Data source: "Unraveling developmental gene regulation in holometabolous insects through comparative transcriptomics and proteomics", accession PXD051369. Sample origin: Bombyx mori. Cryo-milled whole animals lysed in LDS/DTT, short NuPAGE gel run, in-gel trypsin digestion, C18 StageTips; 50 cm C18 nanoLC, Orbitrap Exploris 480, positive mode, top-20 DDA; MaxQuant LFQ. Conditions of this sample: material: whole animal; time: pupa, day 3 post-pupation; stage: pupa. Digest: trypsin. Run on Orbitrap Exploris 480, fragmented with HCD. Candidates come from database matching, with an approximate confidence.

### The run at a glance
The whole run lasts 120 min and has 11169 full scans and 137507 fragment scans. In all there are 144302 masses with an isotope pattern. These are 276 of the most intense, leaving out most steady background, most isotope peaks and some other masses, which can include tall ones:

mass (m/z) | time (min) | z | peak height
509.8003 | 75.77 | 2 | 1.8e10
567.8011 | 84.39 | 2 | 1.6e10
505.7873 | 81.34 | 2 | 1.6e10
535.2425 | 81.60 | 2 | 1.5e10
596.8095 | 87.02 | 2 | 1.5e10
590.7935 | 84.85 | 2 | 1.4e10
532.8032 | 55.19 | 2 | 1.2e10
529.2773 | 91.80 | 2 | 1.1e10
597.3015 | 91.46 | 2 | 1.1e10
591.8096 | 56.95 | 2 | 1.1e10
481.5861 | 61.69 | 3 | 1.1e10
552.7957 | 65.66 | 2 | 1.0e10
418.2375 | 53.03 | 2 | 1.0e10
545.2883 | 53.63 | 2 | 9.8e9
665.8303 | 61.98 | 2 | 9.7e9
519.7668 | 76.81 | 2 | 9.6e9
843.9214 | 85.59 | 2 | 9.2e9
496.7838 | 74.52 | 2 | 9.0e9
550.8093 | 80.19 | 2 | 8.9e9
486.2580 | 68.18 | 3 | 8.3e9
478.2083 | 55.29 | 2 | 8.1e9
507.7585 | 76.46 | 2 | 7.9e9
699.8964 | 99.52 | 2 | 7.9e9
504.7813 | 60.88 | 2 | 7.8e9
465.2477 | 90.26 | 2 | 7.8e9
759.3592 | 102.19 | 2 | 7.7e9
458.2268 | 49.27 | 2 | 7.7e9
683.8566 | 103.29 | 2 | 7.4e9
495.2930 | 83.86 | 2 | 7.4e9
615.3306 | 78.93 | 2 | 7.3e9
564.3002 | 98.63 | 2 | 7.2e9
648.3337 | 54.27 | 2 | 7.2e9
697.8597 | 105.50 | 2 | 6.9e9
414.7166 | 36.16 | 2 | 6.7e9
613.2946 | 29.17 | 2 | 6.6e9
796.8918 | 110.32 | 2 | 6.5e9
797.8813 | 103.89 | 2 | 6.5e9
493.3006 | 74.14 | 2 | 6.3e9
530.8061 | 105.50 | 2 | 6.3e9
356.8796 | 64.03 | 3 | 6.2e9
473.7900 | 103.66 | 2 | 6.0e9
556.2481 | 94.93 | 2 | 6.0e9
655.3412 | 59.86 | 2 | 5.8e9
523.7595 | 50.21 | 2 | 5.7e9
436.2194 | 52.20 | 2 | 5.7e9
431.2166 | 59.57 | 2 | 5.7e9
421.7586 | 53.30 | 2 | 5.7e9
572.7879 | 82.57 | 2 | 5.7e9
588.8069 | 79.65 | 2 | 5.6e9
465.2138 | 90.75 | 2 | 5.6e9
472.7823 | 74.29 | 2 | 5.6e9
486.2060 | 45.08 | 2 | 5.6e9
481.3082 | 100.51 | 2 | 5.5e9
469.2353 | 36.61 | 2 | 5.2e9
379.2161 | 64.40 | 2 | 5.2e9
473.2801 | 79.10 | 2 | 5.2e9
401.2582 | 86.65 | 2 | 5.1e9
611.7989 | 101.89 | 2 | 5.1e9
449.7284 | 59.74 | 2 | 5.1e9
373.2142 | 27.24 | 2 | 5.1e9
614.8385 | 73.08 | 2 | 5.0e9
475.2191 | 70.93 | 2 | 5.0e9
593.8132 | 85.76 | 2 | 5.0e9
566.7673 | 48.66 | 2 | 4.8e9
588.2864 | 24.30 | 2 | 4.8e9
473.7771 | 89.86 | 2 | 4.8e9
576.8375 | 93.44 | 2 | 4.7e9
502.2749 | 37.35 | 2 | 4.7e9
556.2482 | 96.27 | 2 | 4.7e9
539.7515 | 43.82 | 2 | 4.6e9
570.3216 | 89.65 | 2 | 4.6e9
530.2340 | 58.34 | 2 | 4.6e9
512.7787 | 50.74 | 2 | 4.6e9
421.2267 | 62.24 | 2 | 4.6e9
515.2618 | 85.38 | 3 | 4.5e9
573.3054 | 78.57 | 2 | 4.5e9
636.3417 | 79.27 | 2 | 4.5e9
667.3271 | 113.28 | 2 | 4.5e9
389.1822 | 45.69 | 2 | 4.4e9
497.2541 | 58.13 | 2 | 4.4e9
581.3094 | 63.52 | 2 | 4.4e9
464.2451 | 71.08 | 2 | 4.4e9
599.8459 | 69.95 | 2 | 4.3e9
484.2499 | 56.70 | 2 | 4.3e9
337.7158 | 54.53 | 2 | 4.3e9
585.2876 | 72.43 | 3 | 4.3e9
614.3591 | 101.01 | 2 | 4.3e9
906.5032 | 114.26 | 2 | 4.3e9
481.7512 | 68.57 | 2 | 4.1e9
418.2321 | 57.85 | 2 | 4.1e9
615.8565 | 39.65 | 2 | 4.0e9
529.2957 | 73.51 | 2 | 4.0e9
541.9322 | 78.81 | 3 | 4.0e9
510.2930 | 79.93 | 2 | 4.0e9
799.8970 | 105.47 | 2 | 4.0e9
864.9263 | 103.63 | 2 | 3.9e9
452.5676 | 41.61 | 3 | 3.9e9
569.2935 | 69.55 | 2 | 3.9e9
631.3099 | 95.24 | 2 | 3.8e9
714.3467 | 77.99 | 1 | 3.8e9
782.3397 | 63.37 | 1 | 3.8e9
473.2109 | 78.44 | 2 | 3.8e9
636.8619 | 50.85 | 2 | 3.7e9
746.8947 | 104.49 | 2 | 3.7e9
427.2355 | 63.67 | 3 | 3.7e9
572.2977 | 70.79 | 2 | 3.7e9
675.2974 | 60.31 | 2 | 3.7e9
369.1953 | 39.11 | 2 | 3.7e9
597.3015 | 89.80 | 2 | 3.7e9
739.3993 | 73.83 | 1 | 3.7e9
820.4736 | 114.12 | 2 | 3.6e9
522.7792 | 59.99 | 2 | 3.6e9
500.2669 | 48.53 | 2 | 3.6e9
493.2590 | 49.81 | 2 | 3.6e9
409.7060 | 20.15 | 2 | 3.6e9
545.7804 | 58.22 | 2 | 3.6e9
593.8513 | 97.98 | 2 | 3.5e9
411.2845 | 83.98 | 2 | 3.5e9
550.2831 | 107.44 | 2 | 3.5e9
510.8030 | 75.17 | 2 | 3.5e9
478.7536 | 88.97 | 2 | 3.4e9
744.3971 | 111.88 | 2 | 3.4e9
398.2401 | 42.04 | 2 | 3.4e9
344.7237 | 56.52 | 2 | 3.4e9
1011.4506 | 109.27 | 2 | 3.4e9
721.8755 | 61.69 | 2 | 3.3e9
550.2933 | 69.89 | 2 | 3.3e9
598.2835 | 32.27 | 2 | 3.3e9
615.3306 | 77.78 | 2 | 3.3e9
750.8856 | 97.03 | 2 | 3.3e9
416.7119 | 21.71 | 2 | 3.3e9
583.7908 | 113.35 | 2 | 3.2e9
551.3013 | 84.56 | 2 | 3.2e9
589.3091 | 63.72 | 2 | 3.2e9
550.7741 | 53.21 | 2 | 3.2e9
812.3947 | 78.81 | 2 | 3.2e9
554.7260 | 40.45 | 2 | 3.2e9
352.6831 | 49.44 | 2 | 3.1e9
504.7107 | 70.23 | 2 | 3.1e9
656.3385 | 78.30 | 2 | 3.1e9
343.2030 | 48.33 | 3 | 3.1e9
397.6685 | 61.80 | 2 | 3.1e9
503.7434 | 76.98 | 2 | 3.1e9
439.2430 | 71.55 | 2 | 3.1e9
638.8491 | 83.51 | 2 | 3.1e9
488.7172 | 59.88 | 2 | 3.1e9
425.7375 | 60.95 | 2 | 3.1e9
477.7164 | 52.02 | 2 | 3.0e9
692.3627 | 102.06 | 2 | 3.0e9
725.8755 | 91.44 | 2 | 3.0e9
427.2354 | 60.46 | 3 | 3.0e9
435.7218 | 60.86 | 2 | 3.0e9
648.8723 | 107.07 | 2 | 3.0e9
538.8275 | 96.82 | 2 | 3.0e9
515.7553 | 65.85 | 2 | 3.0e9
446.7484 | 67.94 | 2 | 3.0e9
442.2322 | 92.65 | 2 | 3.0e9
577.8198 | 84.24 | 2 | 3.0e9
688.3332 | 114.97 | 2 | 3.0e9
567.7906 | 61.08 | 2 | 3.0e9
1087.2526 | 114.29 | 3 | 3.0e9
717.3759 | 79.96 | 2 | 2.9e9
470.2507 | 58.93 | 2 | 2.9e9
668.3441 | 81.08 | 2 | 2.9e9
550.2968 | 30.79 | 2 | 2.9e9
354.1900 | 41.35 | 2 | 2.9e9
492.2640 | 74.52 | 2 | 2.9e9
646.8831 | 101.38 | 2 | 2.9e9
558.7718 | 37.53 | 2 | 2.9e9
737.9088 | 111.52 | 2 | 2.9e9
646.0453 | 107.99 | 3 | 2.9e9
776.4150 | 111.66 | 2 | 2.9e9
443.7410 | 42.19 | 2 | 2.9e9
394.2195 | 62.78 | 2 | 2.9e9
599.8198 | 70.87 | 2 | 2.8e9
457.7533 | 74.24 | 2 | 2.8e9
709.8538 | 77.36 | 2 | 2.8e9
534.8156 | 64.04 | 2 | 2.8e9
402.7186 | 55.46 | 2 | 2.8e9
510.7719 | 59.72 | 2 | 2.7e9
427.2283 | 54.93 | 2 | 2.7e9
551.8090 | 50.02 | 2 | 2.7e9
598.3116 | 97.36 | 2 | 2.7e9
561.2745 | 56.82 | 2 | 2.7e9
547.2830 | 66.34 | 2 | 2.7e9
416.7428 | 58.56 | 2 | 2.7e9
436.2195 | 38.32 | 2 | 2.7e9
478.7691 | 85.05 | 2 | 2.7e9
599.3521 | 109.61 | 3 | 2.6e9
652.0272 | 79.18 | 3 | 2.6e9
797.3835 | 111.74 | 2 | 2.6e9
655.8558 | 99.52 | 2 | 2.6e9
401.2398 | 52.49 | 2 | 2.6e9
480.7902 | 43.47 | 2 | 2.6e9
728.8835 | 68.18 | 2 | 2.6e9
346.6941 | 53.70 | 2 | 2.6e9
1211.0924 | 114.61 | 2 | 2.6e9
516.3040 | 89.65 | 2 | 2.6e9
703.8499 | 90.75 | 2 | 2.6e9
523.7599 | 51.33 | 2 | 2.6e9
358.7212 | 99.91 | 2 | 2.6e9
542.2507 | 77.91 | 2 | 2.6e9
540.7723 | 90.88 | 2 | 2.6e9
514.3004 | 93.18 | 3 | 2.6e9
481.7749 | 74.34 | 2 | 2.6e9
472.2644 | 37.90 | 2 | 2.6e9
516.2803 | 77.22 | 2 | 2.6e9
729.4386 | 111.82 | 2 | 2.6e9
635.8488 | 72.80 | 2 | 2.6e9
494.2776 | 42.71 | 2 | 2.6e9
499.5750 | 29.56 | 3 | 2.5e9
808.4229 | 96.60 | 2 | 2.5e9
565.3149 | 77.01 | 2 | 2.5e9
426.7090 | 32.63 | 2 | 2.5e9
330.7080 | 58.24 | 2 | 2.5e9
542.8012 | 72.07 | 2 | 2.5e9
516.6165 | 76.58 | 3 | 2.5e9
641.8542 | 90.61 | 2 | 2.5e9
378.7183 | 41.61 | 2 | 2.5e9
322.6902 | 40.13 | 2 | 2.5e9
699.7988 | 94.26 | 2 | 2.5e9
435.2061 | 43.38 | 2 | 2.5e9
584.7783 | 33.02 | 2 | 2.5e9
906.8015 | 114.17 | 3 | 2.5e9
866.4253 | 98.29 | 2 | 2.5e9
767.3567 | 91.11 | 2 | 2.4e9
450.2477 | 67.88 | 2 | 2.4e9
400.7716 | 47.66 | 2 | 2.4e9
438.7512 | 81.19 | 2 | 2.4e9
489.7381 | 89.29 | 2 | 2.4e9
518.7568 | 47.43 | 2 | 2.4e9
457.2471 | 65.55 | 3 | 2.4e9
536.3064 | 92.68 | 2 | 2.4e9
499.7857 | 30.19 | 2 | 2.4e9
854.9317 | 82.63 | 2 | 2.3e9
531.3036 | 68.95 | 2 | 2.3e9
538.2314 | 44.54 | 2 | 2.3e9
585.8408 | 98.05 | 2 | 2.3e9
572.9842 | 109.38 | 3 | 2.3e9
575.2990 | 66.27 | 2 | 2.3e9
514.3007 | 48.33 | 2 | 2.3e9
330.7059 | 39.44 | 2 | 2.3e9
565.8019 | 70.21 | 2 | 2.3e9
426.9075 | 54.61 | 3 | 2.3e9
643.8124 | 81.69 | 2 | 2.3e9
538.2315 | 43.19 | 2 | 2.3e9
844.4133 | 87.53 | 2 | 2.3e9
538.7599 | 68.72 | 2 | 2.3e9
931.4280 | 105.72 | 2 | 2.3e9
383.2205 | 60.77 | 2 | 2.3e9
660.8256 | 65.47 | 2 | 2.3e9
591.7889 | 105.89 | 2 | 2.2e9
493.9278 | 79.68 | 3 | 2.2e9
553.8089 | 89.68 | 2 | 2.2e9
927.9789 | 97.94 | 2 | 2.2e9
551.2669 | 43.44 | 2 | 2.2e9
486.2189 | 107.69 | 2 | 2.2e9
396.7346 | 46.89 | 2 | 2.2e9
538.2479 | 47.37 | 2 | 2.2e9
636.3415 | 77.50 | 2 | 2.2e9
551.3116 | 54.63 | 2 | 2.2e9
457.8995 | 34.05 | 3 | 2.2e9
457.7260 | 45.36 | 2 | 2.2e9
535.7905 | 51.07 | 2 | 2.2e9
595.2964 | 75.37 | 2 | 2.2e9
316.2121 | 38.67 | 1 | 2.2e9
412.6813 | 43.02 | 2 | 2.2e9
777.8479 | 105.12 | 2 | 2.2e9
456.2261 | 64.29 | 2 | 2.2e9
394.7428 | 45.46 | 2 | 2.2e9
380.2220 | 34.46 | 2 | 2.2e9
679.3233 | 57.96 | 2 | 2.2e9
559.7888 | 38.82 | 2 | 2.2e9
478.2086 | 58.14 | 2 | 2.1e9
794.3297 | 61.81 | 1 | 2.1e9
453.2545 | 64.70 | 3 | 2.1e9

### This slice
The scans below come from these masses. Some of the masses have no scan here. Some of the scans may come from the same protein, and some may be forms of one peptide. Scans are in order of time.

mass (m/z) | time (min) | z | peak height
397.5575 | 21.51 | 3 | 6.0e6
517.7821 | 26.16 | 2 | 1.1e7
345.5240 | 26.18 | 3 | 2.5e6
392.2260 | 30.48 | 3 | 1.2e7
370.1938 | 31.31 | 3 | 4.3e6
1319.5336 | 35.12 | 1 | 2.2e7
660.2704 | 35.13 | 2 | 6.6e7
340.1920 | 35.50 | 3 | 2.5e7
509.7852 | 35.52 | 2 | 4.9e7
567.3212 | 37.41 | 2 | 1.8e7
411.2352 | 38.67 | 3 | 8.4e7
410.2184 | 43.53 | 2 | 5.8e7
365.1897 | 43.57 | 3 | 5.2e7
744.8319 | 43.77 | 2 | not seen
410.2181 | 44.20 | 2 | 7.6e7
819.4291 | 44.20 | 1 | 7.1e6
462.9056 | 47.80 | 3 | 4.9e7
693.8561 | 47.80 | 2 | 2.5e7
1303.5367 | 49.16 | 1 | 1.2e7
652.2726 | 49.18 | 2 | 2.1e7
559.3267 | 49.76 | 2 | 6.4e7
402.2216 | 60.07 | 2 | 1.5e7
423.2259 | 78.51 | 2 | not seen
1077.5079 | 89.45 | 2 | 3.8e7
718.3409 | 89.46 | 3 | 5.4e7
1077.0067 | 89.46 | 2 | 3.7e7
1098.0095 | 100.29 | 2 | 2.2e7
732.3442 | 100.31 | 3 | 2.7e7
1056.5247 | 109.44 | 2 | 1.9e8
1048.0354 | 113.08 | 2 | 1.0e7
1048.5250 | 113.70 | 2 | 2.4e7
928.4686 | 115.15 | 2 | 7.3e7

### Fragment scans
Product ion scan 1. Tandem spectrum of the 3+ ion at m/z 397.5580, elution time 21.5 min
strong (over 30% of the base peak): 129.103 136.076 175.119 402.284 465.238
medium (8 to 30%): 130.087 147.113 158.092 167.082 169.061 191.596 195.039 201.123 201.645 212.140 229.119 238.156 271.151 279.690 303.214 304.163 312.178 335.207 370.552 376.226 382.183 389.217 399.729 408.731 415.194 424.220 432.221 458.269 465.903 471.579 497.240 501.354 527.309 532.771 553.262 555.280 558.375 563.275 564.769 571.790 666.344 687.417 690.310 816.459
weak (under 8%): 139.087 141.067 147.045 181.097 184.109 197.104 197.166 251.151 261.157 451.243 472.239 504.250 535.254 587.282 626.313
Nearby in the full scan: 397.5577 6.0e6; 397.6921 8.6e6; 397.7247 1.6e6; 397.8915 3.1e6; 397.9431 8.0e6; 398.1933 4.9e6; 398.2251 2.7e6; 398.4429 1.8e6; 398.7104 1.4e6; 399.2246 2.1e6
Peaks accounted for:
158.09 y1-NH3
175.12 y1
201.65 y3(2+)
212.14 b2-CH4SO
279.69 y5(2+)
303.21 y2
335.21 y6-H2O(2+)
376.23 p-CH4SO(3+)
399.73 y7-H2O(2+)
402.28 y3
408.73 y7(2+)
458.27 y8(2+)
501.35 y4
504.25 b4
558.38 y5
626.31 b6-CH4SO
687.42 y6
690.31 b6
816.46 y7
Putative peptide: M(+15.99)KVEEGVVKR
Est. probability: 0.99
Other possibilities: n/a
Protein: 3DE-3beta-reductase (101735876, A0A1B2G267)

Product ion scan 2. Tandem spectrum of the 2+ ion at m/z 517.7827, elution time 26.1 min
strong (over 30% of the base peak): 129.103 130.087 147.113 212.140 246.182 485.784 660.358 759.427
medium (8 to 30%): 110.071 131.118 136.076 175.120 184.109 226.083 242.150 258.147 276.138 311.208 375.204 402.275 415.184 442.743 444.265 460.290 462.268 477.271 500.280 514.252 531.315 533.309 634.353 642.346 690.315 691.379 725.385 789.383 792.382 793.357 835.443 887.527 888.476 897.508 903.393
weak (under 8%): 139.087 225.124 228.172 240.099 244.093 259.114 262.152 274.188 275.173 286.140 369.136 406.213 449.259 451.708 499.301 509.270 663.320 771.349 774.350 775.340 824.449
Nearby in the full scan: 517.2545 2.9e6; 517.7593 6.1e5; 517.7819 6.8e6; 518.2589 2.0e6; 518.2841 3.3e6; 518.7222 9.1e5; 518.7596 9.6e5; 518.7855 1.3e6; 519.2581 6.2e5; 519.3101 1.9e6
Against scan 1, the neutral mass is about 156.10 Da lighter. The peaks in common include scan 1's b6. Shifted by that mass: that scan's y2 to 147.11 (y1 here), y3 to 246.18 (y2 here), y5 to 402.28 (y4 here), y6 to 531.32 (y5 here), y7 to 660.36 (y6 here).
Peaks accounted for:
129.10 y1-H2O
130.09 y1-NH3
147.11 y1
212.14 b2-CH4SO
228.17 y2-H2O
246.18 y2
259.11 b2-NH3
276.14 b2
286.14 internal EGV
311.21 b3-CH4SO
375.20 b3
402.28 y4
415.18 internal VEEG
444.27 y8(2+)
485.78 p-CH4SO(2+)
509.27 p-NH3(2+)
531.32 y5
642.35 y6-H2O
660.36 y6
690.32 b6
725.39 b7-CH4SO
759.43 y7
789.38 b7
824.45 b8-CH4SO
887.53 y8
Putative peptide: M(+15.99)KVEEGVVK
Est. probability: 0.99
Other possibilities: n/a
Protein: 3DE-3beta-reductase (101735876, A0A1B2G267)
Likely also present: ENTGTASISR (2+), giving y1 175.12, b2 244.09, y2 262.15, y4 462.27, y5 533.31, y6 634.35, y7 691.38

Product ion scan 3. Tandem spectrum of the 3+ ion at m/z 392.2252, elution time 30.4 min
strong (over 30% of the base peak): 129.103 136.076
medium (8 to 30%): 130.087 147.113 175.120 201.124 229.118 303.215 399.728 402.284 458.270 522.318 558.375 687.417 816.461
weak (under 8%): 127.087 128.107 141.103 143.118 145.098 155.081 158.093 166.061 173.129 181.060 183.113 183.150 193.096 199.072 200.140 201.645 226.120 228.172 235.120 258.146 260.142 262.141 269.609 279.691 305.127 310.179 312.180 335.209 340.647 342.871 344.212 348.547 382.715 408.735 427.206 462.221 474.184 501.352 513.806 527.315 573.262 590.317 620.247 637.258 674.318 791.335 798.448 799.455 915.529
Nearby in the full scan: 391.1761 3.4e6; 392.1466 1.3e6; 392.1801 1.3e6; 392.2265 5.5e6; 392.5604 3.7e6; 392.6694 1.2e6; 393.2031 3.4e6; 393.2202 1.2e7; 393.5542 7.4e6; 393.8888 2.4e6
Relative to scan 1, the neutral mass is about 16.00 Da lighter. Recurring here: that scan's y3(2+), y4, y5, y5(2+), y6, y7, y7(2+) and y8(2+). Shifted by that mass: that scan's b6 to 674.32.
Peaks accounted for:
158.09 y1-NH3
175.12 y1
201.65 y3(2+)
260.14 b2
279.69 y5(2+)
303.22 y2
335.21 y6-H2O(2+)
344.21 y6(2+)
348.55 y9(3+)
399.73 y7-H2O(2+)
402.28 y3
408.74 y7(2+)
458.27 y8(2+)
501.35 y4
513.81 y9-NH3(2+)
522.32 y9(2+)
558.38 y5
674.32 b6
687.42 y6
798.45 y7-H2O
816.46 y7
915.53 y8
Putative peptide: MKVEEGVVKR
Est. probability: 0.99
Other possibilities: n/a
Protein: 3DE-3beta-reductase (101735876, A0A1B2G267)

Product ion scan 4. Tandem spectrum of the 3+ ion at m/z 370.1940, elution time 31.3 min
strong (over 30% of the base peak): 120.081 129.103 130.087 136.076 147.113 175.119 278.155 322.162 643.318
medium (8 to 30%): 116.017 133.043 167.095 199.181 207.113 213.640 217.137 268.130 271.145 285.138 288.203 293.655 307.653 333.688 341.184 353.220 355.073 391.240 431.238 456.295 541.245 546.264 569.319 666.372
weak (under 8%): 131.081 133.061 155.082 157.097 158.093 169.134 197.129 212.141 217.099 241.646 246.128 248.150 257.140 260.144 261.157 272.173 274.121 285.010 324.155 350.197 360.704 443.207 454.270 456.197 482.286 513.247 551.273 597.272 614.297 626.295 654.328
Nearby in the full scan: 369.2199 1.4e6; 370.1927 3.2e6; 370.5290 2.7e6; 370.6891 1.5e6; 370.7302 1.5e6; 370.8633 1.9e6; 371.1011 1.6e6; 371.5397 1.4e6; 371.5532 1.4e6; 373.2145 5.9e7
Peaks accounted for:
120.08 imm. F
158.09 y1-NH3
175.12 y1
241.65 y3(2+)
257.14 a2
285.14 b2
288.20 y2
333.69 y5(2+)
443.21 b4
482.29 y3
569.32 y4
666.37 y5
Putative peptide: HFSAPSH(+57.02)IR
Est. probability: 0.90
Other possibilities: n/a
Protein: Ribosomal protein L26 (RpL26, Q5UAR3)

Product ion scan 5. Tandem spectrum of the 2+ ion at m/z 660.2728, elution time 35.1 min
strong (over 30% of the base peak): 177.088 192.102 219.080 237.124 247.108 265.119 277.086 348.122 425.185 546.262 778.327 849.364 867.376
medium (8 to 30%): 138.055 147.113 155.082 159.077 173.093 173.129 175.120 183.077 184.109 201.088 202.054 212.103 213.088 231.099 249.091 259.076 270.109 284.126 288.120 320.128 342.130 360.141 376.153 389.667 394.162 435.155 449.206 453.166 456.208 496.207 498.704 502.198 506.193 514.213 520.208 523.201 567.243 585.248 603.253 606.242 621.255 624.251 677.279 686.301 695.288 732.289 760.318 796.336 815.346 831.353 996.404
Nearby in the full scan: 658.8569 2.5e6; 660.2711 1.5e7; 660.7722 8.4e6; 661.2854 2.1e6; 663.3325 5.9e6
Peaks accounted for:
159.08 y2-H2O
177.09 y2
237.12 a2
247.11 b2-H2O
265.12 b2
288.12 y3-H2O
320.13 internal TAM(+15.99)
342.13 internal TEE-H2O
348.12 internal AM(+15.99)E
360.14 internal TEE
376.15 b3-H2O
394.16 b3
435.16 y4-H2O
453.17 y4
506.19 y5-H2O
523.20 b4
606.24 b5-H2O
624.25 b5
677.28 b6-H2O
695.29 b6
778.33 b7-H2O
796.34 b7
849.36 b8-H2O
867.38 b8
996.40 b9-H2O
Putative peptide: YTEETATAM(+15.99)EAS
Est. probability: 0.99
Other possibilities: n/a
Protein: Ribosomal protein L26 (RpL26, Q5UAR3)

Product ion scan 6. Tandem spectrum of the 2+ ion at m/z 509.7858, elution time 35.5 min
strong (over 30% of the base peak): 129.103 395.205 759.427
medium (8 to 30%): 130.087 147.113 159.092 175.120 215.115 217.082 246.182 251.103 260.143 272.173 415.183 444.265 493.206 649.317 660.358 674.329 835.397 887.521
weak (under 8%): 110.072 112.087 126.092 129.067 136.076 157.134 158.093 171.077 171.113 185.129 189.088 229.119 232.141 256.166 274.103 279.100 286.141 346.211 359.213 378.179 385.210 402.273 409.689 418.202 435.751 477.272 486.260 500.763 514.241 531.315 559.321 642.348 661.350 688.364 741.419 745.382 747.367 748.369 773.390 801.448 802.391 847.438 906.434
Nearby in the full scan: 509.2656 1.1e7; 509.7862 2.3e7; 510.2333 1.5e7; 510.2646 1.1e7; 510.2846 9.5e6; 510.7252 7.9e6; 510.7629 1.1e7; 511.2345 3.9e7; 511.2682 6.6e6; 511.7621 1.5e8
Compared with scan 2, the neutral mass is about 15.99 Da lighter. The peaks in common include scan 2's y1, y2, y4, y5, y6, y7, y8 and y8(2+). Shifted by that mass: scan 2's b2 to 260.14, b3 to 359.21, b7 to 773.39.
Peaks accounted for:
129.10 y1-H2O
130.09 y1-NH3
147.11 y1
246.18 y2
256.17 internal GVV
260.14 b2
286.14 internal EGV
359.21 b3
385.21 internal EGVV
402.27 y4
415.18 internal VEEG
435.75 y8-NH3(2+)
444.27 y8(2+)
486.26 internal KVEE
531.32 y5
642.35 y6-H2O
660.36 y6
741.42 y7-H2O
759.43 y7
773.39 b7
887.52 y8
Putative peptide: MKVEEGVVK
Est. probability: 0.99
Other possibilities: n/a
Protein: 3DE-3beta-reductase (101735876, A0A1B2G267)

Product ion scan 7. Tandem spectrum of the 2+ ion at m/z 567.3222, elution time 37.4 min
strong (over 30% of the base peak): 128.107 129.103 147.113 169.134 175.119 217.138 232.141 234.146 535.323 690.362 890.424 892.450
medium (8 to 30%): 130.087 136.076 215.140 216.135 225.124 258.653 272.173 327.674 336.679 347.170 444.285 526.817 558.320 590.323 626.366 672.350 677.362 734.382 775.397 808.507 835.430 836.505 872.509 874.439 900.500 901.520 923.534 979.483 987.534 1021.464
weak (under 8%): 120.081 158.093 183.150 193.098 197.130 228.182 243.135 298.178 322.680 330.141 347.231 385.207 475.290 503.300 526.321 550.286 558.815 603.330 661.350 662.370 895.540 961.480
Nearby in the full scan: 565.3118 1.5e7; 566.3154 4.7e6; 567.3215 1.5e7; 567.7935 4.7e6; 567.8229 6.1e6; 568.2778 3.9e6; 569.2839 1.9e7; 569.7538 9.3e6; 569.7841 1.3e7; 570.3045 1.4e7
Peaks accounted for:
129.10 y1-H2O
130.09 y1-NH3
147.11 y1
216.14 y2-H2O
228.18 a2
234.15 y2
298.18 internal SPL
336.68 b6-H2O(2+)
347.23 y3
385.21 b7-H2O(2+)
444.29 y4
535.32 p-CH4SO(2+)
558.32 p-H2O(2+)
558.82 p-NH3(2+)
603.33 b5
626.37 b6-CH4SO
662.37 a6
672.35 b6-H2O
690.36 b6
836.51 b8-CH4SO
872.51 a8
900.50 b8
923.53 b9-CH4SO
987.53 b9
Putative peptide: RVLM(+15.99)SSPLSK
Est. probability: 0.99
Other possibilities: n/a
Protein: Ribosomal protein L26 (RpL26, Q5UAR3)

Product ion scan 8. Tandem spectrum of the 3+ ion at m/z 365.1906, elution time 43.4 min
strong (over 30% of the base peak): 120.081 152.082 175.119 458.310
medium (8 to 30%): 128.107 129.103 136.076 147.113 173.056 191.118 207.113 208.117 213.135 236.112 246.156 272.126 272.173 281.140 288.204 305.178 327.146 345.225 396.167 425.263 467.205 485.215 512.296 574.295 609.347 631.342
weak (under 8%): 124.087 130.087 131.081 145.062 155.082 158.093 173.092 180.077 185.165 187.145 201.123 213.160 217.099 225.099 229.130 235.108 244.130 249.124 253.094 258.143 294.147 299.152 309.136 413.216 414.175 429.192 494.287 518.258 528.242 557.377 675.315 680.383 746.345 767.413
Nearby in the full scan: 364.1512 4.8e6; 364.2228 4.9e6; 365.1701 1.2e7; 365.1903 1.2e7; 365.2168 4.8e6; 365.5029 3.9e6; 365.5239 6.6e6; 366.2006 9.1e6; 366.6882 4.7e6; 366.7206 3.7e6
Peaks accounted for:
120.08 imm. F
152.08 a1
158.09 y1-NH3
175.12 y1
180.08 b1
207.11 internal FS-CO
213.14 y3(2+)
217.10 internal FS-H2O
225.10 internal SH
235.11 internal FS
288.20 y2
299.15 a2
305.18 y5(2+)
309.14 b2-H2O
327.15 b2
396.17 b3-H2O
414.18 b3
425.26 y3
467.21 b4-H2O
485.22 b4
494.29 y4-H2O
512.30 y4
609.35 y5
680.38 y6
767.41 y7
Putative peptide: (+42.01)-HFSAPSHIR
Est. probability: 0.90
Other possibilities: n/a
Protein: Ribosomal protein L26 (RpL26, Q5UAR3)

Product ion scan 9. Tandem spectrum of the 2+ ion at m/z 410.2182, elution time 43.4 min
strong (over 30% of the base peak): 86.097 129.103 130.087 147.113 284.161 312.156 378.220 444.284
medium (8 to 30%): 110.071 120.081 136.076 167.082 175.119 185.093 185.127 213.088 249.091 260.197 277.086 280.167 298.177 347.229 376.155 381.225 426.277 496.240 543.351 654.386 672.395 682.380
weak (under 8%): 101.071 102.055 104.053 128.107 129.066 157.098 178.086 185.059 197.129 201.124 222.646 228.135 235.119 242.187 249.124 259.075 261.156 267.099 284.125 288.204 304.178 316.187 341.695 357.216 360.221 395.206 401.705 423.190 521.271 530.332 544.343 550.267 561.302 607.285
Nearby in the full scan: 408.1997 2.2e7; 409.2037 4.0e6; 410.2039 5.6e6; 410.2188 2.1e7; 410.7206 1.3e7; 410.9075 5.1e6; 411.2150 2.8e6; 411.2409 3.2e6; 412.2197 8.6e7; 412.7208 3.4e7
Peaks accounted for:
86.10 imm. L/I
102.06 imm. E
104.05 imm. M
129.10 y1-H2O
130.09 y1-NH3
147.11 y1
157.10 internal PS-CO
167.08 internal PS-H2O
185.09 internal PS
197.13 internal VP
201.12 internal SL
213.09 b2-CH4SO
222.65 y4(2+)
242.19 y2-H2O
249.09 a2
259.08 b2-H2O
260.20 y2
277.09 b2
280.17 internal PSL-H2O
284.16 internal VPS
298.18 internal PSL
312.16 b3-CH4SO
347.23 y3
376.16 b3
378.22 p-CH4SO(2+)
401.71 p-NH3(2+)
426.28 y4-H2O
444.28 y4
496.24 b5-CH4SO
543.35 y5
654.39 y6-H2O
672.40 y6
Putative peptide: M(+15.99)EVPSLK
Est. probability: 0.99
Other possibilities: n/a
Protein: 3DE-3beta-reductase (101735876, A0A1B2G267)

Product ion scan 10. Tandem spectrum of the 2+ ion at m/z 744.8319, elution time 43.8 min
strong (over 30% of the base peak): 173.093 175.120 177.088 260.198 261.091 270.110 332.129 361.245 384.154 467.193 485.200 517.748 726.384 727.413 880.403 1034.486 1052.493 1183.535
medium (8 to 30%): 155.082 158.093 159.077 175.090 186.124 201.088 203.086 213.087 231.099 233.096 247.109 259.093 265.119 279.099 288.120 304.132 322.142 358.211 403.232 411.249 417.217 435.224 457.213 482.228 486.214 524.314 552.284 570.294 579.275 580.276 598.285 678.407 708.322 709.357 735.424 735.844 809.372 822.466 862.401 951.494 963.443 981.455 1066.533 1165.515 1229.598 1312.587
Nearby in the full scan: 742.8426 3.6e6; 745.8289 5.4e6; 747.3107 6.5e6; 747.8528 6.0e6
Peaks accounted for:
159.08 y2-H2O
177.09 y2
186.12 b2
288.12 y3-H2O
304.13 internal TAM
332.13 internal AME
482.23 b9-H2O(2+)
517.75 b10-H2O(2+)
579.28 b5
708.32 b6
809.37 b7
862.40 b8-H2O
880.40 b8
963.44 b9-H2O
981.46 b9
1034.49 b10-H2O
1052.49 b10
1165.52 b11-H2O
1183.54 b11
1312.59 b12
Putative peptide: GKYTEETATAMEAS
Est. probability: 0.99
Other possibilities: n/a
Protein: Ribosomal protein L26 (RpL26, Q5UAR3)

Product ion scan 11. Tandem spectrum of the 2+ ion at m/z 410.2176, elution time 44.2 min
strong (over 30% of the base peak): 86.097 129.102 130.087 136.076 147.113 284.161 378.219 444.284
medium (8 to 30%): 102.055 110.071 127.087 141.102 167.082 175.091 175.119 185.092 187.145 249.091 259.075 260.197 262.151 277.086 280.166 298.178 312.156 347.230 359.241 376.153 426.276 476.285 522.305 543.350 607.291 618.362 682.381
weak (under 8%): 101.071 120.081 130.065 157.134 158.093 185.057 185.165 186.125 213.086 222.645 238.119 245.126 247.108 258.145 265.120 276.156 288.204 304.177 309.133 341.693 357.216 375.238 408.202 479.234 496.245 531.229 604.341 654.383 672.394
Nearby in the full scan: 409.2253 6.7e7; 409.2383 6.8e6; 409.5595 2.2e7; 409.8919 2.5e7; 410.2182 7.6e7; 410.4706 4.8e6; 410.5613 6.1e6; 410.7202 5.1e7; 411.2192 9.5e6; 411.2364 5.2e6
The same precursor as scan 9. Shared peaks include scan 9's b3, y1, y2, y3, y4, y4(2+), y5 and y6.
Peaks accounted for:
86.10 imm. L/I
102.06 imm. E
129.10 y1-H2O
130.09 y1-NH3
147.11 y1
167.08 internal PS-H2O
185.09 internal PS
213.09 b2-CH4SO
222.65 y4(2+)
249.09 a2
259.08 b2-H2O
260.20 y2
277.09 b2
280.17 internal PSL-H2O
284.16 internal VPS
298.18 internal PSL
312.16 b3-CH4SO
347.23 y3
376.15 b3
378.22 p-CH4SO(2+)
426.28 y4-H2O
444.28 y4
496.25 b5-CH4SO
543.35 y5
654.38 y6-H2O
672.39 y6
Putative peptide: M(+15.99)EVPSLK
Est. probability: 0.99
Other possibilities: n/a
Protein: 3DE-3beta-reductase (101735876, A0A1B2G267)

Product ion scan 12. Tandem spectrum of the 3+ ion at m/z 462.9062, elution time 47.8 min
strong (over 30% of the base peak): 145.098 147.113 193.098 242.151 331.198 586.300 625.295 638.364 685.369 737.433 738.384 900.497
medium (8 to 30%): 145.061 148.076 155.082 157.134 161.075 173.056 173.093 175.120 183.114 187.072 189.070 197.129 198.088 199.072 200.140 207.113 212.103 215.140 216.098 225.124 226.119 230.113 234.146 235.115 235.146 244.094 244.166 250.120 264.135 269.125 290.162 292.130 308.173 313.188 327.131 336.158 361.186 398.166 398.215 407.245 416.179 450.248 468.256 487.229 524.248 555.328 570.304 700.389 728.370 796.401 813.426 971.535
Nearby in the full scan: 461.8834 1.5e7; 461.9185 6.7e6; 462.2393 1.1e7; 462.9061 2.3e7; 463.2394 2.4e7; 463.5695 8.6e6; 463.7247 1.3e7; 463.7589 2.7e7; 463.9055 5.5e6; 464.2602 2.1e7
Peaks accounted for:
147.11 y1
187.07 b2
212.10 internal GAT-H2O
216.10 a3
226.12 y4-NH3(2+)
230.11 internal GAT
234.15 y2
244.09 b3
308.17 internal GIH
313.19 y3-H2O
331.20 y3
336.16 internal TAY
398.17 b5-H2O
416.18 b5
450.25 y4-H2O
468.26 y4
638.36 y6
737.43 y7
900.50 y8
971.54 y9
Putative peptide: AN(+0.98)GATAYVGIHPSK
Est. probability: 0.98
Other possibilities: n/a
Protein: Ribosomal protein L26 (RpL26, Q5UAR3)

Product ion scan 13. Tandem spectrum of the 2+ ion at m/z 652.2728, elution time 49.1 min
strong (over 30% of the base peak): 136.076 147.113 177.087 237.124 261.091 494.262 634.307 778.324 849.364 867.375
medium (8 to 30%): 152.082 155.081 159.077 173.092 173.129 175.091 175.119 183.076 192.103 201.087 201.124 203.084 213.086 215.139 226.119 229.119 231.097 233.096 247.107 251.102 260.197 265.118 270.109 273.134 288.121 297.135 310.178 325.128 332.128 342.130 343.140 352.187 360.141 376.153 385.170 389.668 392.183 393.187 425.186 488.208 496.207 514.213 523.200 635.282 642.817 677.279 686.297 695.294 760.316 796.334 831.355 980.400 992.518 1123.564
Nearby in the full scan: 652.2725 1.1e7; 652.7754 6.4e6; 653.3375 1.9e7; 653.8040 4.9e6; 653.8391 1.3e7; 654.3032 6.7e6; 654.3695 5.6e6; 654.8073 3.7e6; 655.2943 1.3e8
Relative to scan 5, this peptide measures about 16.00 Da lighter. Recurring here: scan 5's b2, b4, b6, b7, b8 and y2.
Peaks accounted for:
136.08 imm. Y
159.08 y2-H2O
177.09 y2
237.12 a2
247.11 b2-H2O
265.12 b2
288.12 y3-H2O
332.13 internal AME
342.13 internal TEE-H2O
360.14 internal TEE
376.15 b3-H2O
523.20 b4
677.28 b6-H2O
695.29 b6
778.32 b7-H2O
796.33 b7
849.36 b8-H2O
867.38 b8
980.40 b9-H2O
Putative peptide: YTEETATAMEAS
Est. probability: 0.99
Other possibilities: n/a
Protein: Ribosomal protein L26 (RpL26, Q5UAR3)

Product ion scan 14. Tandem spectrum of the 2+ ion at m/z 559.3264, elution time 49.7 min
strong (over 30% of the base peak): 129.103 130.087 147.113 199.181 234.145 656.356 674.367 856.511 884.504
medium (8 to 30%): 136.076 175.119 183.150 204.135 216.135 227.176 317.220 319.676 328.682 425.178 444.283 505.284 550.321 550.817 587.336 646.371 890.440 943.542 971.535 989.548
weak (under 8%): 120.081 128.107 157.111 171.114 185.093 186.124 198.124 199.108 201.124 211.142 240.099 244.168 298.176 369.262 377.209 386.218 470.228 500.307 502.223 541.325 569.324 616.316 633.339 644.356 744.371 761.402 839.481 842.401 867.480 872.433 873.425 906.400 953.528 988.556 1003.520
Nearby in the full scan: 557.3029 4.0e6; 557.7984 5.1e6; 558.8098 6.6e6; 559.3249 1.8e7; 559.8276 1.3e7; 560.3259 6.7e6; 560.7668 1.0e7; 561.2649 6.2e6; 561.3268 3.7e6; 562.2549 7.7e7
Compared with scan 7, the neutral mass is about 15.99 Da lighter. The peaks in common include that scan's y1, y2 and y4. Moved by the same mass: scan 7's b5 to 587.34, b6 to 674.37, b8 to 884.50, b9 to 971.54.
Peaks accounted for:
129.10 y1-H2O
130.09 y1-NH3
147.11 y1
183.15 internal PL-CO
185.09 internal SP
201.12 internal LS
211.14 internal PL
216.14 y2-H2O
234.15 y2
298.18 internal SPL
328.68 b6-H2O(2+)
369.26 b3
377.21 b7-H2O(2+)
386.22 b7(2+)
444.28 y4
500.31 b4
550.32 p-H2O(2+)
550.82 p-NH3(2+)
569.32 b5-H2O
587.34 b5
646.37 a6
656.36 b6-H2O
674.37 b6
856.51 a8
867.48 b8-NH3
884.50 b8
943.54 a9
953.53 b9-H2O
971.54 b9
Putative peptide: RVLMSSPLSK
Est. probability: 0.99
Other possibilities: n/a
Protein: Ribosomal protein L26 (RpL26, Q5UAR3)
Likely also present: LIEQQGMIGK (2+), giving y2 204.14, b2 227.18, y3 317.22, y5 505.28, y6 633.34, y7 761.40, y8 890.44, y9 1003.52

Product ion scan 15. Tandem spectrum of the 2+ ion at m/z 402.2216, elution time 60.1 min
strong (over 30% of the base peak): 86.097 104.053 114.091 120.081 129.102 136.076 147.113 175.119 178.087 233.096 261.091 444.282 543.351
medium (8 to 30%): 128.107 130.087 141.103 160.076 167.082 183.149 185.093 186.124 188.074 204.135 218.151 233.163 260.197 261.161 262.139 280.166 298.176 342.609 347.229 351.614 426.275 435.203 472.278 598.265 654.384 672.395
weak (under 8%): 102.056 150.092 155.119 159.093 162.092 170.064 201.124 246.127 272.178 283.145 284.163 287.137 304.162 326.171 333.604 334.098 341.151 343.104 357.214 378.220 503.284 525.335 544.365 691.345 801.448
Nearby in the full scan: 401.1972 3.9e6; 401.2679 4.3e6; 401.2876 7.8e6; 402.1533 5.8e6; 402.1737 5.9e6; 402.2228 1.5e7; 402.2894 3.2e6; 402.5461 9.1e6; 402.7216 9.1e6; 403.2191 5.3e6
Relative to scan 11, this peptide measures about 15.99 Da lighter. Shared peaks include scan 11's y1, y2, y3, y4, y5 and y6. Shifted by that mass: scan 11's b2 to 261.09.
Peaks accounted for:
86.10 imm. L/I
102.06 imm. E
104.05 imm. M
129.10 y1-H2O
130.09 y1-NH3
147.11 y1
167.08 internal PS-H2O
185.09 internal PS
201.12 internal SL
233.10 a2
260.20 y2
261.09 b2
272.18 y5(2+)
280.17 internal PSL-H2O
284.16 internal VPS
298.18 internal PSL
326.17 internal EVP
347.23 y3
426.28 y4-H2O
444.28 y4
525.34 y5-H2O
543.35 y5
654.38 y6-H2O
672.40 y6
Putative peptide: MEVPSLK
Est. probability: 0.99
Other possibilities: n/a
Protein: 3DE-3beta-reductase (101735876, A0A1B2G267)

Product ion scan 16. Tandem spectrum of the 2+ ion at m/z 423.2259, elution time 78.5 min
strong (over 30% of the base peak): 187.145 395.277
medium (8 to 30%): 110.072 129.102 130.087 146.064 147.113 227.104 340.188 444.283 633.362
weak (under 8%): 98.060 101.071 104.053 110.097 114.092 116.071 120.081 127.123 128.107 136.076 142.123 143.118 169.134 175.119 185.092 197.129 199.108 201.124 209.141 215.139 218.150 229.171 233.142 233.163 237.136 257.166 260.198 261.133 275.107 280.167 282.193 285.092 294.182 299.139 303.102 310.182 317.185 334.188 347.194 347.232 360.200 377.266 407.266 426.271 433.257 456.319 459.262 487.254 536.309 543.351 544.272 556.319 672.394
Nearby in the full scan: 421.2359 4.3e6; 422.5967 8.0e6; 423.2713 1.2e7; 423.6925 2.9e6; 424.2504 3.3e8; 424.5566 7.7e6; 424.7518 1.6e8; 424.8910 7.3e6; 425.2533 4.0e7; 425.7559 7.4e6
Compared with scan 15, this peptide measures about 42.01 Da heavier. Shared peaks include that scan's y1, y2, y3, y4, y5 and y6. Moved by the same mass: that scan's b2 to 303.10.
Peaks accounted for:
104.05 imm. M
129.10 y1-H2O
130.09 y1-NH3
146.06 a1
147.11 y1
260.20 y2
275.11 a2
285.09 b2-H2O
303.10 b2
347.23 y3
426.27 y4-H2O
444.28 y4
543.35 y5
672.39 y6
Putative peptide: (+42.01)-MEVPSLK
Est. probability: 0.99
Other possibilities: n/a
Protein: 3DE-3beta-reductase (101735876, A0A1B2G267)

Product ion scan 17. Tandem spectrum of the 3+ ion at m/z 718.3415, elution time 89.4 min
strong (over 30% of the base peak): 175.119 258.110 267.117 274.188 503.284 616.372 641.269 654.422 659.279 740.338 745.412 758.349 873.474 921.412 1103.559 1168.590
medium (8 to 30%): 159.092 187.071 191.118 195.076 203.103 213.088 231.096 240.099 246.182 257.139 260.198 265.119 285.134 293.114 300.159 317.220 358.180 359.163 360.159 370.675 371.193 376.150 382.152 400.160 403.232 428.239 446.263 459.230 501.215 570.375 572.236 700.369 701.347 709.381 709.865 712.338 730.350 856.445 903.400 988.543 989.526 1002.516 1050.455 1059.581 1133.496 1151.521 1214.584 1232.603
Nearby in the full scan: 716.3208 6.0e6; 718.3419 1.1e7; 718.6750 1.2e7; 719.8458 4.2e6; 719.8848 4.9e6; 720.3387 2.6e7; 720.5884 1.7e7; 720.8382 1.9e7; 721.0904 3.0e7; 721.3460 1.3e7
Peaks accounted for:
187.07 internal GE
240.10 internal EQ-H2O
246.18 y2
257.14 a2
258.11 internal EQ
265.12 internal YE-CO
285.13 b2
293.11 internal YE
300.16 internal EIG
317.22 y3
370.68 b7-H2O(2+)
371.19 internal QEI
382.15 b3-H2O
400.16 b3
428.24 y8-H2O(2+)
446.26 y4
501.22 b4
503.28 y5
616.37 y6
641.27 b6-H2O
659.28 b6
712.34 p-H2O(3+)
730.35 a7
740.34 b7-H2O
745.41 y7
758.35 b7
856.45 y8-NH3
873.47 y8
903.40 b8-H2O
921.41 b8
1002.52 y9
1050.46 b9
1103.56 y10
1133.50 b10-H2O
1151.52 b10
1214.58 y11-H2O
1232.60 y11
Putative peptide: HFDTASVYETEQEIGEAVK
Est. probability: 0.99
Other possibilities: n/a
Protein: 3DE-3beta-reductase (101735876, A0A1B2G267)

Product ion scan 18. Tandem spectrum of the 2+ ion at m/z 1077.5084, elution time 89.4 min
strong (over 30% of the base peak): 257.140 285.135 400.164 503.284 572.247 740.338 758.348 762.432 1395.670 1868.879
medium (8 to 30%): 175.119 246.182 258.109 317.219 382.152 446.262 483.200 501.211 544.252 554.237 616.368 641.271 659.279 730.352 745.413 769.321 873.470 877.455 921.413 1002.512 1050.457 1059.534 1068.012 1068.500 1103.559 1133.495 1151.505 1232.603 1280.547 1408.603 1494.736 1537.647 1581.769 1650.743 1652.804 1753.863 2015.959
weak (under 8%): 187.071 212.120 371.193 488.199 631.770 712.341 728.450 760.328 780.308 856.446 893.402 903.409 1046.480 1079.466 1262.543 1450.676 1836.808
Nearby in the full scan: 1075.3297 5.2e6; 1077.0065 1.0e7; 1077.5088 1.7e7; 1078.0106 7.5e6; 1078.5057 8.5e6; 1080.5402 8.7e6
Peaks accounted for:
187.07 internal GE
246.18 y2
257.14 a2
258.11 internal EQ
285.14 b2
317.22 y3
371.19 internal QEI
382.15 b3-H2O
400.16 b3
446.26 y4
483.20 b4-H2O
488.20 internal ETEQ
501.21 b4
503.28 y5
544.25 a5
554.24 b5-H2O
572.25 b5
616.37 y6
631.77 b11-H2O(2+)
641.27 b6-H2O
659.28 b6
730.35 a7
740.34 b7-H2O
745.41 y7
758.35 b7
760.33 b13-H2O(2+)
769.32 b13(2+)
856.45 y8-NH3
873.47 y8
903.41 b8-H2O
921.41 b8
1002.51 y9
1050.46 b9
1068.01 p-H2O(2+)
1068.50 p-NH3(2+)
1103.56 y10
1133.50 b10-H2O
1151.51 b10
1232.60 y11
1262.54 b11-H2O
1280.55 b11
1395.67 y12
1408.60 b12
1494.74 y13
1537.65 b13
1581.77 y14
1650.74 b14
1652.80 y15
1753.86 y16
1836.81 b16
1868.88 y17
2015.96 y18
Putative peptide: HFDTASVYETEQEIGEAVK selected as M+1
Est. probability: 0.99
Other possibilities: n/a
Protein: 3DE-3beta-reductase (101735876, A0A1B2G267)

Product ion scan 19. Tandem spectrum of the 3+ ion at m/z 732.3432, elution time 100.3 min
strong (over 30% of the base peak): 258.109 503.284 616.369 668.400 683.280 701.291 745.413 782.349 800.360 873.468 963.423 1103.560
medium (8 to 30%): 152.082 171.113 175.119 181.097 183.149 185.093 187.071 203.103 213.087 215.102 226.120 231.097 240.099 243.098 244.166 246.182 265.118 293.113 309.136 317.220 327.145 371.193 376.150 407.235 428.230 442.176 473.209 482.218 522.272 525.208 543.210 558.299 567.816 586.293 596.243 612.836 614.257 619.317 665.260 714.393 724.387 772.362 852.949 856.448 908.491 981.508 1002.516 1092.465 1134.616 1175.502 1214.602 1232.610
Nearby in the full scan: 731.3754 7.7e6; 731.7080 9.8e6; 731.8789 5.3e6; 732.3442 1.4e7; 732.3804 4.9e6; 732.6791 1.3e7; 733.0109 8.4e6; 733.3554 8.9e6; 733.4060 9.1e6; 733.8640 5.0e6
Relative to scan 17, the neutral mass is about 42.01 Da heavier. Shared peaks include scan 17's y3, y5, y6, y7, y8, y9, y10 and y11. Shifted by that mass: that scan's b2 to 327.15, b3 to 442.18, b6 to 701.29, b7 to 800.36, b8 to 963.42.
Peaks accounted for:
152.08 a1
171.11 internal IG
187.07 internal GE
203.10 internal ET-CO
213.09 internal ET-H2O
231.10 internal ET
240.10 internal EQ-H2O
246.18 y2
258.11 internal EQ
265.12 internal YE-CO
293.11 internal YE
309.14 b2-H2O
317.22 y3
327.15 b2
371.19 internal QEI
428.23 y8-H2O(2+)
442.18 b3
473.21 b8-H2O(2+)
482.22 b8(2+)
503.28 y5
525.21 b4-H2O
596.24 b5-H2O
614.26 b5
616.37 y6
683.28 b6-H2O
701.29 b6
745.41 y7
772.36 a7
782.35 b7-H2O
800.36 b7
856.45 y8-NH3
873.47 y8
963.42 b8
1002.52 y9
1092.47 b9
1103.56 y10
1175.50 b10-H2O
1214.60 y11-H2O
1232.61 y11
Putative peptide: (+42.01)-HFDTASVYETEQEIGEAVK
Est. probability: 0.80
Other possibilities: n/a
Protein: 3DE-3beta-reductase (101735876, A0A1B2G267), if the peptide is right

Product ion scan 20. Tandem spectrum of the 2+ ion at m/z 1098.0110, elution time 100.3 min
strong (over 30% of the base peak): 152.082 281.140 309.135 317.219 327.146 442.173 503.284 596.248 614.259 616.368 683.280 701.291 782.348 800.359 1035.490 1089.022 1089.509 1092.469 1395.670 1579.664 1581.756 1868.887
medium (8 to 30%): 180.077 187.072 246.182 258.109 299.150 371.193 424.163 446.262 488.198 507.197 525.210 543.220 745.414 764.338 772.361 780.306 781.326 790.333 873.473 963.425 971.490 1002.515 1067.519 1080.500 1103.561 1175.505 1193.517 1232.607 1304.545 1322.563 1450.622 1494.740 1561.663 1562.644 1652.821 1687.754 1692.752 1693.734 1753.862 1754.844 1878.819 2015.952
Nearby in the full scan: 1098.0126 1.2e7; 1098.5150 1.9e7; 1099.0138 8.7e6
Compared with scan 17, the neutral mass is about 42.00 Da heavier. The peaks in common include that scan's y4, y5, y6, y7, y8, y9, y10 and y11. Moved by the same mass: scan 17's b2 to 327.15, b3 to 442.17, b4 to 543.22, b6 to 701.29, b7 to 800.36.
Peaks accounted for:
152.08 a1
180.08 b1
187.07 internal GE
246.18 y2
258.11 internal EQ
299.15 a2
309.14 b2-H2O
317.22 y3
327.15 b2
371.19 internal QEI
424.16 b3-H2O
442.17 b3
446.26 y4
488.20 internal ETEQ
503.28 y5
525.21 b4-H2O
543.22 b4
596.25 b5-H2O
614.26 b5
616.37 y6
683.28 b6-H2O
701.29 b6
745.41 y7
772.36 a7
781.33 b13-H2O(2+)
782.35 b7-H2O
790.33 b13(2+)
800.36 b7
873.47 y8
963.43 b8
1002.52 y9
1089.02 p-H2O(2+)
1089.51 p-NH3(2+)
1092.47 b9
1103.56 y10
1175.51 b10-H2O
1193.52 b10
1232.61 y11
1304.55 b11-H2O
1322.56 b11
1395.67 y12
1450.62 b12
1494.74 y13
1561.66 b13-H2O
1562.64 b13-NH3
1579.66 b13
1581.76 y14
1652.82 y15
1692.75 b14
1753.86 y16
1868.89 y17
1878.82 b16
2015.95 y18
Putative peptide: (+42.01)-HFDTASVYETEQEIGEAVK
Est. probability: 0.85
Other possibilities: n/a
Protein: 3DE-3beta-reductase (101735876, A0A1B2G267)

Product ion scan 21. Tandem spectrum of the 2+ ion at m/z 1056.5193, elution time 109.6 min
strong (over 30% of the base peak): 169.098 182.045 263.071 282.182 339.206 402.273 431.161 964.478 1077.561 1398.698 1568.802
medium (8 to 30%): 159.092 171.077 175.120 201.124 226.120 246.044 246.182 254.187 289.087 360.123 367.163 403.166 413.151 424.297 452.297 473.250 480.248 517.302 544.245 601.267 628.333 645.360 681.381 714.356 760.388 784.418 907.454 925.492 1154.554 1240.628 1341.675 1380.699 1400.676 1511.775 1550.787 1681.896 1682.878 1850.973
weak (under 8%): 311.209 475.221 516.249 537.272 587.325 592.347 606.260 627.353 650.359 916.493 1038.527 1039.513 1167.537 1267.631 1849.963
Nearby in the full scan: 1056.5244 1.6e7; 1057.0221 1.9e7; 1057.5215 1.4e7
Peaks accounted for:
169.10 internal PA
246.18 y2
263.07 b2
282.18 internal PAI
339.21 internal PAIG
360.12 b3
367.16 b4-CH4SO
402.27 y4
403.17 a4
413.15 b4-H2O
431.16 b4
480.25 b5-CH4SO
516.25 a5
517.30 y5
537.27 b6-CH4SO
544.25 b5
601.27 b6
628.33 y6-NH3
645.36 y6
714.36 b7
760.39 y7
907.45 y8
916.49 y18-H2O(2+)
925.49 y18(2+)
964.48 y9
1077.56 y10
1240.63 y11
1341.68 y12
1398.70 y13
1511.78 y14
1550.79 y15-H2O
1568.80 y15
1681.90 y16
1849.96 y18
1850.97 y18 13C
Putative peptide: DM(+15.99)PAIGLGTYLGFDQN(+0.98)GVVK
Est. probability: 0.99
Other possibilities: n/a
Protein: 3DE-3beta-reductase (101735876, A0A1B2G267)

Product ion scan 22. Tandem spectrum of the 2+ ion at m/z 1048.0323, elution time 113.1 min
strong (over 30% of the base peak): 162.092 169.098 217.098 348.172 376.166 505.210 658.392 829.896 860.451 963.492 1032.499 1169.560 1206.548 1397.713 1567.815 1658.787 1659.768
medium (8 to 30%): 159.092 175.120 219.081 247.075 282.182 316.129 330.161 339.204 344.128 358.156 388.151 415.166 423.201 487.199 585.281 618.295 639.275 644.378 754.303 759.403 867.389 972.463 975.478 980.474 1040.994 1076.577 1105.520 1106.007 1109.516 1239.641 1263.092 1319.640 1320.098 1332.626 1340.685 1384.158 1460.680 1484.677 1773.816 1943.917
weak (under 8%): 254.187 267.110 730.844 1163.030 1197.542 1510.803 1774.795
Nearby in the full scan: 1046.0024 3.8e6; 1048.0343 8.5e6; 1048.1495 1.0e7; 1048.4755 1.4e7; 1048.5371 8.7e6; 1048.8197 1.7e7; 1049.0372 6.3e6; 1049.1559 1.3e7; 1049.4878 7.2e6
Peaks accounted for:
219.08 a2
247.08 b2
344.13 b3
415.17 b4
644.38 y6
759.40 y7
963.49 y9
1076.58 y10
1239.64 y11
1340.69 y12
1397.71 y13
1510.80 y14
1567.82 y15
Putative peptide: DMPAIGLGTYLGFDQNGVVK
Est. probability: 0.99
Other possibilities: n/a
Protein: 3DE-3beta-reductase (101735876, A0A1B2G267)

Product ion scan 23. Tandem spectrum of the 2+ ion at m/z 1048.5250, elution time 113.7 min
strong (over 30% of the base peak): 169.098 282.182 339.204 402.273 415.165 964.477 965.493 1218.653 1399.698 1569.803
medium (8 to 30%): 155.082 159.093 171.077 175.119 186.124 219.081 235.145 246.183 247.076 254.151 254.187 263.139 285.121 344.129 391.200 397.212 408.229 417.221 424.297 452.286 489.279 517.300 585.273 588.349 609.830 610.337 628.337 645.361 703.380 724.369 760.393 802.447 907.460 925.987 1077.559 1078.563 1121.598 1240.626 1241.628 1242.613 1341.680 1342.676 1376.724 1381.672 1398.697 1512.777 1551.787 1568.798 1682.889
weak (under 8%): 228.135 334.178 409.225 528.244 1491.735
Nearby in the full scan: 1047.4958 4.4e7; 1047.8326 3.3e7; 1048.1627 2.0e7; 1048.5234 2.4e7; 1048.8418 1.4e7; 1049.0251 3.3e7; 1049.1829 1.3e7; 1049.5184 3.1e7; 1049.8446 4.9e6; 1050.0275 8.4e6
Relative to scan 22, the neutral mass is about 0.99 Da heavier. The peaks in common include scan 22's b2, b3 and b4. Moved by the same mass: scan 22's y6 to 645.36, y7 to 760.39, y9 to 964.48, y10 to 1077.56, y11 to 1240.63.
Peaks accounted for:
219.08 a2
228.14 internal GLG
246.18 y2
247.08 b2
282.18 internal PAI
334.18 internal YLG
339.20 internal PAIG
344.13 b3
402.27 y4
415.17 b4
452.29 internal PAIGL
517.30 y5
585.27 b6
628.34 y6-NH3
645.36 y6
760.39 y7
907.46 y8
964.48 y9
1077.56 y10
1078.56 y10 13C
1240.63 y11
1341.68 y12
1381.67 y13-NH3
1398.70 y13
1551.79 y15-NH3
1568.80 y15
Putative peptide: DMPAIGLGTYLGFDQN(+0.98)GVVK
Est. probability: 0.99
Other possibilities: n/a
Protein: 3DE-3beta-reductase (101735876, A0A1B2G267)

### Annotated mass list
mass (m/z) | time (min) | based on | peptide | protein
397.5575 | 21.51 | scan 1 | M(+15.99)KVEEGVVKR | 3DE-3beta-reductase (A0A1B2G267)
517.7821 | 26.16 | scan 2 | M(+15.99)KVEEGVVK | 3DE-3beta-reductase (A0A1B2G267)
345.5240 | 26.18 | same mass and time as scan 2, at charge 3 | M(+15.99)KVEEGVVK | 3DE-3beta-reductase (A0A1B2G267)
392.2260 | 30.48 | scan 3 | MKVEEGVVKR | 3DE-3beta-reductase (A0A1B2G267)
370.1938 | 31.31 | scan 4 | HFSAPSH(+57.02)IR | RpL26
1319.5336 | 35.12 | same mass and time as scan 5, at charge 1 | YTEETATAM(+15.99)EAS | RpL26
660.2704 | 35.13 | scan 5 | YTEETATAM(+15.99)EAS | RpL26
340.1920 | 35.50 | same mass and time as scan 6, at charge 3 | MKVEEGVVK | 3DE-3beta-reductase (A0A1B2G267)
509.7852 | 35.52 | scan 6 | MKVEEGVVK | 3DE-3beta-reductase (A0A1B2G267)
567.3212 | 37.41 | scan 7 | RVLM(+15.99)SSPLSK | RpL26
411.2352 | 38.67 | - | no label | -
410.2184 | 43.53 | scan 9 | M(+15.99)EVPSLK | 3DE-3beta-reductase (A0A1B2G267)
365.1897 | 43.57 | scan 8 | (+42.01)-HFSAPSHIR | RpL26
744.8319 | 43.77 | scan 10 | GKYTEETATAMEAS | RpL26
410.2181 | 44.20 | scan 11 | M(+15.99)EVPSLK | 3DE-3beta-reductase (A0A1B2G267)
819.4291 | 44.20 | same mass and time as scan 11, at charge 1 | M(+15.99)EVPSLK | 3DE-3beta-reductase (A0A1B2G267)
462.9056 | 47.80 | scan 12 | AN(+0.98)GATAYVGIHPSK | RpL26
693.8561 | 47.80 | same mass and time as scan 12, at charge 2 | AN(+0.98)GATAYVGIHPSK | RpL26
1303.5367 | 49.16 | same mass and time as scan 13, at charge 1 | YTEETATAMEAS | RpL26
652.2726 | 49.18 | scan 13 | YTEETATAMEAS | RpL26
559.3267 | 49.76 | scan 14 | RVLMSSPLSK | RpL26
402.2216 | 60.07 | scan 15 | MEVPSLK | 3DE-3beta-reductase (A0A1B2G267)
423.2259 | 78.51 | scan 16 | (+42.01)-MEVPSLK | 3DE-3beta-reductase (A0A1B2G267)
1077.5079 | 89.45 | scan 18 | HFDTASVYETEQEIGEAVK selected as M+1 | 3DE-3beta-reductase (A0A1B2G267)
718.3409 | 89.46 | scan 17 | HFDTASVYETEQEIGEAVK | 3DE-3beta-reductase (A0A1B2G267)
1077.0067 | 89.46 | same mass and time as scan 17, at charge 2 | HFDTASVYETEQEIGEAVK | 3DE-3beta-reductase (A0A1B2G267)
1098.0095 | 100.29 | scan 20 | (+42.01)-HFDTASVYETEQEIGEAVK | 3DE-3beta-reductase (A0A1B2G267)
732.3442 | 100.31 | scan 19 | (+42.01)-HFDTASVYETEQEIGEAVK (uncertain) | 3DE-3beta-reductase (A0A1B2G267), if the peptide is right
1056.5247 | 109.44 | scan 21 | DM(+15.99)PAIGLGTYLGFDQN(+0.98)GVVK | 3DE-3beta-reductase (A0A1B2G267)
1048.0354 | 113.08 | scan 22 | DMPAIGLGTYLGFDQNGVVK | 3DE-3beta-reductase (A0A1B2G267)
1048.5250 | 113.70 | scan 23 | DMPAIGLGTYLGFDQN(+0.98)GVVK | 3DE-3beta-reductase (A0A1B2G267)
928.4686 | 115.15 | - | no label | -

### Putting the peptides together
- Scans 1, 2, 3, 6, 9, 11, 15, 16, 17, 18, 20, 21, 22 and 23: 5 peptides of 3DE-3beta-reductase (101735876, A0A1B2G267). These scans cover residues 21-27, 33-52 and 72-100 of its 343 residues. Scan 19 may belong here too.
- Scans 4, 5, 7, 8, 10, 12, 13 and 14: 5 peptides of Ribosomal protein L26 (RpL26, Q5UAR3). These scans cover residues 18-36, 90-103 and 135-148 of its 148 residues.